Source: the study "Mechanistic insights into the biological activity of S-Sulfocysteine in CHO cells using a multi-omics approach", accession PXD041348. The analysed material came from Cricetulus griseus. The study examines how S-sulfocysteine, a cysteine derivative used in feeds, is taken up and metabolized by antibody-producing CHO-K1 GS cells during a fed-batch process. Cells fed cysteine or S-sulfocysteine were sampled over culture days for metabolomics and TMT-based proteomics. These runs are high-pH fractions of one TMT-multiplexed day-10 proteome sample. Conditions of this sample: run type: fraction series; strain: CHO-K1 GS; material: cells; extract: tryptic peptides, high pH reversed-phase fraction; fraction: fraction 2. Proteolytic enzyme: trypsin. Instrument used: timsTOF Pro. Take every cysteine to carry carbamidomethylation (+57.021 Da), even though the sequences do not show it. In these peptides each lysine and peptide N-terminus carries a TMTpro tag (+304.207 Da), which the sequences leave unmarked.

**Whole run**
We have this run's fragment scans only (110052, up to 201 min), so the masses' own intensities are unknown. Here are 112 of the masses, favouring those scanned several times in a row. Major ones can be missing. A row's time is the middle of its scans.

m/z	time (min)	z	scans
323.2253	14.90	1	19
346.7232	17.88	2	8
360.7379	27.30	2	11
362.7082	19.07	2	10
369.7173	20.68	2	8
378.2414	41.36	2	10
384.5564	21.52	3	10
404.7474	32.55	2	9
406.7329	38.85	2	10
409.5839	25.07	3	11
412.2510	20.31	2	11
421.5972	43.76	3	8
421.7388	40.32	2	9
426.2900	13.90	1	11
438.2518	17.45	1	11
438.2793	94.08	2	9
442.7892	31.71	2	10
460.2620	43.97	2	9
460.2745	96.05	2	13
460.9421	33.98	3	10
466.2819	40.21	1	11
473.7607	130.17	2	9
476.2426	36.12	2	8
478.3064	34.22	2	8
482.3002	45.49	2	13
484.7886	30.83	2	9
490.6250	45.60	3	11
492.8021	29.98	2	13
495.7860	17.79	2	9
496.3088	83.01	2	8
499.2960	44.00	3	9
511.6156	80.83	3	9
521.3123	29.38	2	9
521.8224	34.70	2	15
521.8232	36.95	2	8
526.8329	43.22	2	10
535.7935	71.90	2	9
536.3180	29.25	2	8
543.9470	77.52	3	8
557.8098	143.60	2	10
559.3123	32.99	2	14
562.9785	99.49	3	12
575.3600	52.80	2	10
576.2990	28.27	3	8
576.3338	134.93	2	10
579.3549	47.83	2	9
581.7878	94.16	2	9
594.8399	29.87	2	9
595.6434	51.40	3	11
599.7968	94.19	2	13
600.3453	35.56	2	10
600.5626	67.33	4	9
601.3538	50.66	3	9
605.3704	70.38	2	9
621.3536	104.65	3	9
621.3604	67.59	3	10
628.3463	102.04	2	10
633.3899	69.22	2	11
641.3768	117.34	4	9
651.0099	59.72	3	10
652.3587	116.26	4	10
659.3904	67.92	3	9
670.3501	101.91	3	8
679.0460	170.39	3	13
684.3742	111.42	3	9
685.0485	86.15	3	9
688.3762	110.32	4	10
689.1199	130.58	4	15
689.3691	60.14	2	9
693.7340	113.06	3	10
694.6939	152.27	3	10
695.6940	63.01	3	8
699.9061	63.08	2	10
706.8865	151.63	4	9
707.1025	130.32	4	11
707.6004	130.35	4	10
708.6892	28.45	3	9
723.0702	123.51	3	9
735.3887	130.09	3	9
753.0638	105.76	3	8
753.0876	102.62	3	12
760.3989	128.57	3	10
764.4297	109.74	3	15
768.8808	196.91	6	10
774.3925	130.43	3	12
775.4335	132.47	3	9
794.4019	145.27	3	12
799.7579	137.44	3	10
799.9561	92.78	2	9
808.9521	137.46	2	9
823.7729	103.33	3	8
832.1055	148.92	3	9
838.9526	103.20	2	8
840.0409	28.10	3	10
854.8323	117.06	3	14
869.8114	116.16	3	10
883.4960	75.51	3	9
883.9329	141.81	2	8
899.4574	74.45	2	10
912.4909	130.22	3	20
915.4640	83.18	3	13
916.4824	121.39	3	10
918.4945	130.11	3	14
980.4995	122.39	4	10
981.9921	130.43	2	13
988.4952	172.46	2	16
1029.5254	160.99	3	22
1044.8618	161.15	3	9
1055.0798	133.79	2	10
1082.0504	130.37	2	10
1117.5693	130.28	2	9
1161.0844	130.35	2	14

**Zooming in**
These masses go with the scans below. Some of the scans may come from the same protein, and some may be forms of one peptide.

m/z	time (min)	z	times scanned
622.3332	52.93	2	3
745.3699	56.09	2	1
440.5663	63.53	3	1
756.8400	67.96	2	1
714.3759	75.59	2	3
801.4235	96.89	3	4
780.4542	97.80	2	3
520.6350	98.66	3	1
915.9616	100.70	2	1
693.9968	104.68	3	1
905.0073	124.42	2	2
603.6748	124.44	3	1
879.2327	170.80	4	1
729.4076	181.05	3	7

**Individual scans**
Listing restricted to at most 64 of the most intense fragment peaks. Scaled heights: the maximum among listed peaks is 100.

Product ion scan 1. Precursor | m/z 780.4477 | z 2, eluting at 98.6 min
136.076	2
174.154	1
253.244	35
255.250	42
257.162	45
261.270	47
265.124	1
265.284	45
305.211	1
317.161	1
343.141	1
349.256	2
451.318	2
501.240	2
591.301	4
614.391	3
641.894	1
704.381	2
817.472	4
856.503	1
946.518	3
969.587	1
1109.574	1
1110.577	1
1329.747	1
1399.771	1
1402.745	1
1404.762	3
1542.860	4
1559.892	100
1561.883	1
Peptide candidates: {"NGDILEYK": 0.90}
Fragment annotation:
| m/z | ion |
|---|---|
| 451.318 | y1 |
| 614.391 | y2 |
| 856.503 | y4 |
| 969.587 | y5 |
| 591.301 | b3 |
| 704.381 | b4 |
| 817.472 | b5 |
| 946.518 | b6 |
| 1109.574 | b7 |
| 1559.892 | p |
| 136.076 | imm(Y) |
| 305.211 | whole tag |
| 1110.577 | b7 isotope |

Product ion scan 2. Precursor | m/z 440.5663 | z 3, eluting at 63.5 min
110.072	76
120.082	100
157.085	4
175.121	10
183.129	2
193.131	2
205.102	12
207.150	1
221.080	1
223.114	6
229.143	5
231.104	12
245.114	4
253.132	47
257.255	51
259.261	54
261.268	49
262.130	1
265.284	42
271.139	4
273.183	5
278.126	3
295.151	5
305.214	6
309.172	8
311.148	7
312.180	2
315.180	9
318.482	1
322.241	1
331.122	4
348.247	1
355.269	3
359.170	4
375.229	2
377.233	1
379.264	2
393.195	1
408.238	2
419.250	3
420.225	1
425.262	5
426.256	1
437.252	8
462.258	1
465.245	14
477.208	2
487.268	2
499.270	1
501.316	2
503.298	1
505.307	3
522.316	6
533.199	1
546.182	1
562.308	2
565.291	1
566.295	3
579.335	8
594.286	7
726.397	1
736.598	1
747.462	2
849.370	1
Peptide candidates: {"CEFGPLHR": 0.99}
Fragment annotation:
| m/z | ion |
|---|---|
| 175.121 | y1 |
| 312.180 | y2 |
| 425.262 | y3 |
| 522.316 | y4 |
| 579.335 | y5 |
| 726.397 | y6 |
| 465.245 | b1 |
| 594.286 | b2 |
| 295.151 | y2-NH3 |
| 408.238 | y3-NH3 |
| 562.308 | y5-NH3 |
| 437.252 | a1 |
| 566.295 | a2 |
| 110.072 | imm(H) |
| 120.082 | imm(F) |
| 305.214 | whole tag |

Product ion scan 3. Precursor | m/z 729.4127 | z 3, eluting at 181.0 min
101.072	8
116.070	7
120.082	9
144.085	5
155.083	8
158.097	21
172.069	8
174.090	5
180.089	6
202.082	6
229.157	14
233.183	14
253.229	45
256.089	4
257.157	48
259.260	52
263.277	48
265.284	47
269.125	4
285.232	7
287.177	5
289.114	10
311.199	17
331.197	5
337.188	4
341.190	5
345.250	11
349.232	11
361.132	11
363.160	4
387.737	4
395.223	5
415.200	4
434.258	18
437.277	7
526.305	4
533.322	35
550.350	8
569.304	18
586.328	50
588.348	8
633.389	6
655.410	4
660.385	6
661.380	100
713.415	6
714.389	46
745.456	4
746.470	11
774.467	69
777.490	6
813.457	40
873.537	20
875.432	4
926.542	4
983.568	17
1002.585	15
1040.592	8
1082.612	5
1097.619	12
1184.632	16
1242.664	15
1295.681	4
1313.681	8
Peptide candidates: unknown

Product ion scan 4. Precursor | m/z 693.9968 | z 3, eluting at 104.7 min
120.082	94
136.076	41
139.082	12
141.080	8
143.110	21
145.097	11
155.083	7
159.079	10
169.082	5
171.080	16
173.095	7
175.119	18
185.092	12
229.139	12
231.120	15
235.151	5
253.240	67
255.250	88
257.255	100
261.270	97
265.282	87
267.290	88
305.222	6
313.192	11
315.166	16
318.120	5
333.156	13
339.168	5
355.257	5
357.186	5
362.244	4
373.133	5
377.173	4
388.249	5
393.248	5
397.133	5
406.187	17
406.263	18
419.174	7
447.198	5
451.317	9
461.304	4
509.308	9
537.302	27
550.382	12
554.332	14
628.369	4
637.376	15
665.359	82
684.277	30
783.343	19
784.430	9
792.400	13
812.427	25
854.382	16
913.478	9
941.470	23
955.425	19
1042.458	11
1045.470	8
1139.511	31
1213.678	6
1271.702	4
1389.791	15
Peptide candidates: {"TMQFEPSTAVYDACR": 0.99}
Fragment annotation:
| m/z | ion |
|---|---|
| 175.119 | y1 |
| 406.187 | y3 |
| 684.277 | y5 |
| 783.343 | y6 |
| 854.382 | y7 |
| 955.425 | y8 |
| 1042.458 | y9 |
| 1139.511 | y10 |
| 406.263 | b1 |
| 537.302 | b2 |
| 665.359 | b3 |
| 812.427 | b4 |
| 941.470 | b5 |
| 318.120 | y2-NH3 |
| 509.308 | a2 |
| 784.430 | a4 |
| 913.478 | a5 |
| 120.082 | imm(F) |
| 136.076 | imm(Y) |

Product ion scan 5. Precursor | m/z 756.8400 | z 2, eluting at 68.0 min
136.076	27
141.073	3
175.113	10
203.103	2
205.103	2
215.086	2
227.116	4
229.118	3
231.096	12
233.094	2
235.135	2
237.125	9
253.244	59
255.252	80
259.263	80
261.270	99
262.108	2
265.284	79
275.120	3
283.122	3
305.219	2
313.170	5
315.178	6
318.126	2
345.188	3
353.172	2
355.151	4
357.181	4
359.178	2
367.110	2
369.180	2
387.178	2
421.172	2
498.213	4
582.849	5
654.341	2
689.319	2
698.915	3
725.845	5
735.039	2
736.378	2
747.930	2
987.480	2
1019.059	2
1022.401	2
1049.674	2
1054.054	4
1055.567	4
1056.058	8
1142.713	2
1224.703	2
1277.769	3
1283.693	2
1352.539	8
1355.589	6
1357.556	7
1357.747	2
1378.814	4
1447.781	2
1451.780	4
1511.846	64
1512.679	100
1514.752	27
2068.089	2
Peptide candidates: {"GEYTMEYCR": 0.90}
Fragment annotation:
| m/z | ion |
|---|---|
| 498.213 | y3 |
| 1022.401 | y7 |
| 654.341 | b3 |
| 318.126 | y2-NH3 |
| 421.172 | y6-H2O++ |
| 1512.679 | p |
| 136.076 | imm(Y) |

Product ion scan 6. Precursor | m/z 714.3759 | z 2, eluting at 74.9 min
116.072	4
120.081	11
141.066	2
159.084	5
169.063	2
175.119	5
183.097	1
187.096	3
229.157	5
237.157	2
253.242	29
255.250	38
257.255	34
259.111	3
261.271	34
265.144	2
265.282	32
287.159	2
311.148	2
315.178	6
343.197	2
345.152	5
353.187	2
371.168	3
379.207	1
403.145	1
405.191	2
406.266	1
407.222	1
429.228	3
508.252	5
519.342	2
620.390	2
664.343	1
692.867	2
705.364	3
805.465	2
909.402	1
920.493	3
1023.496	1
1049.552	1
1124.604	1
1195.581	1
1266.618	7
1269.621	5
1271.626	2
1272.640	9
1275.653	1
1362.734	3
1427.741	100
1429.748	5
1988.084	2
Peptide candidates: {"TLTGQDEFGR": 0.90}
Fragment annotation:
| m/z | ion |
|---|---|
| 175.119 | y1 |
| 379.207 | y3 |
| 508.252 | y4 |
| 909.402 | y8 |
| 406.266 | b1 |
| 519.342 | b2 |
| 620.390 | b3 |
| 805.465 | b5 |
| 920.493 | b6 |
| 1049.552 | b7 |
| 705.364 | p-H2O++ |
| 1427.741 | p |
| 120.081 | imm(F) |

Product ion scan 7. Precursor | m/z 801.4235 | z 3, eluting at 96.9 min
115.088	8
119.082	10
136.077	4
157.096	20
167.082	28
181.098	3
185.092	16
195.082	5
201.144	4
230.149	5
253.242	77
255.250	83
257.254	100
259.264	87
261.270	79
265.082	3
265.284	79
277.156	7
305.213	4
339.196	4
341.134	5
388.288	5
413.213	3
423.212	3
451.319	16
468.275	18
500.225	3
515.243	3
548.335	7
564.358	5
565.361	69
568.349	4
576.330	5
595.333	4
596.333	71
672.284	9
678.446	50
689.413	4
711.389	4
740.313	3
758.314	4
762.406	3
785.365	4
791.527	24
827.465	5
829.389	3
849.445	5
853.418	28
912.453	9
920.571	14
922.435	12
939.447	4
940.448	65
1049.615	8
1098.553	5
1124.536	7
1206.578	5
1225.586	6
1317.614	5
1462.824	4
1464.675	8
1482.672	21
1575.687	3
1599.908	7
Peptide candidates: {"YQPCSPSTQEELINK": 0.99}
Fragment annotation:
| m/z | ion |
|---|---|
| 451.319 | y1 |
| 565.361 | y2 |
| 678.446 | y3 |
| 791.527 | y4 |
| 920.571 | y5 |
| 1049.615 | y6 |
| 468.275 | b1 |
| 596.333 | b2 |
| 853.418 | b4 |
| 940.448 | b5 |
| 1124.536 | b7 |
| 1225.586 | b8 |
| 1482.672 | b10 |
| 548.335 | y2-NH3 |
| 922.435 | b5-H2O |
| 1464.675 | b10-H2O |
| 912.453 | a5 |
| 672.284 | PSTQEE internal |
| 136.077 | imm(Y) |
| 305.213 | whole tag |

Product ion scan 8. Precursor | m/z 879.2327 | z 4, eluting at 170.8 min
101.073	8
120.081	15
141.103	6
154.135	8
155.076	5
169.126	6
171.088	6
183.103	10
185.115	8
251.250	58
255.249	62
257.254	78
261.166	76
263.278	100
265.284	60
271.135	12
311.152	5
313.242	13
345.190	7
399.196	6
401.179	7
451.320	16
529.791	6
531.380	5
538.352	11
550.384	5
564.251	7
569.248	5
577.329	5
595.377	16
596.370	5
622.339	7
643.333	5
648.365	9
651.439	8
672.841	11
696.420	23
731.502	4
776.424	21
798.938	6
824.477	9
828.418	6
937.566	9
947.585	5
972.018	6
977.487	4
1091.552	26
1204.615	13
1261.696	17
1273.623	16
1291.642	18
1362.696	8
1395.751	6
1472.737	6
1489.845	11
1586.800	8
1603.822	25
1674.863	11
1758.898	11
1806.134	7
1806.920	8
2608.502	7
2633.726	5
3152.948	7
Peptide candidates: {"GSQAQAEDLSAQLALIISSQNFLQTGSK": 0.99}
Fragment annotation:
| m/z | ion |
|---|---|
| 451.320 | y1 |
| 538.352 | y2 |
| 595.377 | y3 |
| 696.420 | y4 |
| 824.477 | y5 |
| 937.566 | y6 |
| 577.329 | b3 |
| 648.365 | b4 |
| 776.424 | b5 |
| 1204.615 | b9 |
| 1291.642 | b10 |
| 1362.696 | b11 |
| 1603.822 | b13 |
| 1674.863 | b14 |
| 261.166 | y2-NH3++ |
| 1395.751 | y10-H2O |
| 798.938 | y12-NH3++ |
| 1273.623 | b10-H2O |
| 1472.737 | b12-H2O |
| 1586.800 | b13-NH3 |
| 399.196 | QAQA internal |
| 120.081 | imm(F) |

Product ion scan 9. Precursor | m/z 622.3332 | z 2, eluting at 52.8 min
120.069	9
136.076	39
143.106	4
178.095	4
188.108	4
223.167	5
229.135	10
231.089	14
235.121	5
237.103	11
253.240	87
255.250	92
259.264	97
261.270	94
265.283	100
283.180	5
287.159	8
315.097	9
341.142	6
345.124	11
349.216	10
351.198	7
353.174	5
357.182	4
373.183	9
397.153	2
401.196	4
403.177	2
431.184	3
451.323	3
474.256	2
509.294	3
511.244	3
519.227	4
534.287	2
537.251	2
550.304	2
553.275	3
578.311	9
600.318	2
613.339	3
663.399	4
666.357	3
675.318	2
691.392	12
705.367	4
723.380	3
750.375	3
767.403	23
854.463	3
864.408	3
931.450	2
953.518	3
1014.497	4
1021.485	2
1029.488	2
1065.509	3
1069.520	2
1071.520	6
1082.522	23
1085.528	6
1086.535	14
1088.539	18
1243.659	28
Peptide candidates: {"GDTIYNTR": 0.90}
Fragment annotation:
| m/z | ion |
|---|---|
| 553.275 | y4 |
| 666.357 | y5 |
| 767.403 | y6 |
| 578.311 | b3 |
| 691.392 | b4 |
| 854.463 | b5 |
| 373.183 | y3-NH3 |
| 750.375 | y6-NH3 |
| 864.408 | y7-H2O |
| 663.399 | a4 |
| 613.339 | p-H2O++ |
| 1243.659 | p |
| 136.076 | imm(Y) |

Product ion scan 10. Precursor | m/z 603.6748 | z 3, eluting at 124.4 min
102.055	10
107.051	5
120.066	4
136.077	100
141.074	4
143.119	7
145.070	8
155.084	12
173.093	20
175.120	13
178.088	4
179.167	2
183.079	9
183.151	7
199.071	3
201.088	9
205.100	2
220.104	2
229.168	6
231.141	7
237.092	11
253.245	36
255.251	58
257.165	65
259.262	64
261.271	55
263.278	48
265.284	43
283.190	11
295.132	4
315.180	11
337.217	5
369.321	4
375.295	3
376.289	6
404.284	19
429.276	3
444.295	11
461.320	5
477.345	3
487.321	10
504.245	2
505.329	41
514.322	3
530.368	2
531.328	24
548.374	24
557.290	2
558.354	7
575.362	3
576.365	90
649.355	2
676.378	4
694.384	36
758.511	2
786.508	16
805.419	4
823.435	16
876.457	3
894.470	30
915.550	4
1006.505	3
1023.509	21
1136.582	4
Peptide candidates: {"VTAPLEAEYSGLVR": 0.99}
Fragment annotation:
| m/z | ion |
|---|---|
| 175.120 | y1 |
| 444.295 | y4 |
| 531.328 | y5 |
| 694.384 | y6 |
| 823.435 | y7 |
| 894.470 | y8 |
| 1023.509 | y9 |
| 1136.582 | y10 |
| 404.284 | b1 |
| 505.329 | b2 |
| 576.365 | b3 |
| 786.508 | b5 |
| 915.550 | b6 |
| 257.165 | y2-NH3 |
| 676.378 | y6-H2O |
| 805.419 | y7-H2O |
| 876.457 | y8-H2O |
| 487.321 | b2-H2O |
| 558.354 | b3-H2O |
| 376.289 | a1 |
| 477.345 | a2 |
| 548.374 | a3 |
| 758.511 | a5 |
| 173.093 | TA internal |
| 183.079 | EA-H2O internal |
| 201.088 | EA internal |
| 102.055 | imm(E) |
| 136.077 | imm(Y) |

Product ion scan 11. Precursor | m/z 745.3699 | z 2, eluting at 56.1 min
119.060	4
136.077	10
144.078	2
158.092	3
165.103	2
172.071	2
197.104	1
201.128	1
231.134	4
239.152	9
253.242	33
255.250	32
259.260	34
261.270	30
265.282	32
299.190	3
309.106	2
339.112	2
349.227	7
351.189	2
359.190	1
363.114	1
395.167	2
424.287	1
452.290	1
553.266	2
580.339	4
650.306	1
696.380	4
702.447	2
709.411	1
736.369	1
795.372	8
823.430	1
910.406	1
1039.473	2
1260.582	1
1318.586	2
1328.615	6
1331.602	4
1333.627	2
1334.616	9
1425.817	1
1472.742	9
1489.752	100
Peptide candidates: {"FQDQNGGYTR": 0.90}
Fragment annotation:
| m/z | ion |
|---|---|
| 553.266 | y5 |
| 795.372 | y7 |
| 910.406 | y8 |
| 452.290 | b1 |
| 580.339 | b2 |
| 823.430 | b4 |
| 158.092 | y1-NH3 |
| 424.287 | a1 |
| 736.369 | p-H2O++ |
| 136.077 | imm(Y) |

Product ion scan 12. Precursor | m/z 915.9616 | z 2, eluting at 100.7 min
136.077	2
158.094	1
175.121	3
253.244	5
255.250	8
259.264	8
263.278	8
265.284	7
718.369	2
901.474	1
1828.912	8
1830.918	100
Peptide candidates: {"QASFYPDVSEEVR": 0.90}
Fragment annotation:
| m/z | ion |
|---|---|
| 175.121 | y1 |
| 718.369 | y6 |
| 901.474 | b5 |
| 158.094 | y1-NH3 |
| 1830.918 | p |
| 136.077 | imm(Y) |

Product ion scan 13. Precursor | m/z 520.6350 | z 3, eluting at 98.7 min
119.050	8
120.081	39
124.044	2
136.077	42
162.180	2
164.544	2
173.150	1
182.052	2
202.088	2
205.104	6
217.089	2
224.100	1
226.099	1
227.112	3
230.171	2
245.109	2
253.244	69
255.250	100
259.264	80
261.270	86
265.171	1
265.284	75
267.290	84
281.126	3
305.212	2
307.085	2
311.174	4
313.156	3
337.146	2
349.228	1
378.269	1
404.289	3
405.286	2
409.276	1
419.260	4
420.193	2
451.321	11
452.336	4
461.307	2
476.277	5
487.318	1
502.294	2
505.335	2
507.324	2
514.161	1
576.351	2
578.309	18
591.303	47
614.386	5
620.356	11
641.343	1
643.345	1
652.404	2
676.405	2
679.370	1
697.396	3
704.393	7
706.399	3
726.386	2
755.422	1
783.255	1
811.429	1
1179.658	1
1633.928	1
The same neutral mass as scan 1, in a different charge state and at about the same time. Shared peaks include that scan's b3, b4, y1 and y2.
Peptide candidates: {"NGDILEYK": 0.98}
Fragment annotation:
| m/z | ion |
|---|---|
| 451.321 | y1 |
| 614.386 | y2 |
| 419.260 | b1 |
| 476.277 | b2 |
| 591.303 | b3 |
| 704.393 | b4 |
| 136.077 | imm(Y) |

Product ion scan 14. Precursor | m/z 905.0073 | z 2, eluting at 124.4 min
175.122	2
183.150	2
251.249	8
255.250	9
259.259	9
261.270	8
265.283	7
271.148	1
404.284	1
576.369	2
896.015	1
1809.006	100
The same neutral mass as scan 10, at another charge and at about the same time. The peaks in common include that scan's b1, b3 and y1.
Peptide candidates: {"VTAPLEAEYSGLVR": 0.60}
Fragment annotation:
| m/z | ion |
|---|---|
| 175.122 | y1 |
| 404.284 | b1 |
| 576.369 | b3 |
| 896.015 | p-H2O++ |
| 1809.006 | p |

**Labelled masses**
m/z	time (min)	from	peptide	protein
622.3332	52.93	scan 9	GDTIYNTR	Gfm1
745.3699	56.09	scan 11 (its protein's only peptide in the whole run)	FQDQNGGYTR	Mrpl17 (rests on one peptide)
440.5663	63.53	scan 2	CEFGPLHR	Itga5
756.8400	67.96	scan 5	GEYTMEYCR	Gfm1
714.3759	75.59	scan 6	TLTGQDEFGR	Itga5
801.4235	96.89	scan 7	YQPCSPSTQEELINK	Gfm1
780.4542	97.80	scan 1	NGDILEYK	Talin-2 (G3H510)
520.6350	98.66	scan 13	NGDILEYK	Talin-2 (G3H510)
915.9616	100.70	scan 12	QASFYPDVSEEVR	Talin-2 (G3H510)
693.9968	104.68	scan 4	TMQFEPSTAVYDACR	Talin-2 (G3H510)
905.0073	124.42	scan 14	VTAPLEAEYSGLVR (uncertain)	Itga5, if the peptide is right
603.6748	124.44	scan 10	VTAPLEAEYSGLVR	Itga5
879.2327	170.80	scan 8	GSQAQAEDLSAQLALIISSQNFLQTGSK	Talin-2 (G3H510)
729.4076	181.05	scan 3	no label	-

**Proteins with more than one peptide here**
- Scans 1, 4, 8, 12 and 13: 4 peptides of Talin-2 (I79_005377, G3H510). These scans cover residues 20-34, 79-86, 976-1003 and 2222-2234 of its 2542 residues.
- Scans 2, 6 and 10: 3 peptides of Integrin alpha-5 (Itga5, A0A061IJ01). These scans cover residues 385-394, 698-711 and 925-932 of its 1053 residues. Scan 14 may belong here too.
- Scans 5, 7 and 9: 3 peptides of Elongation factor G, mitochondrial (Gfm1, G3I518). These scans cover residues 381-388 and 711-734 of its 751 residues.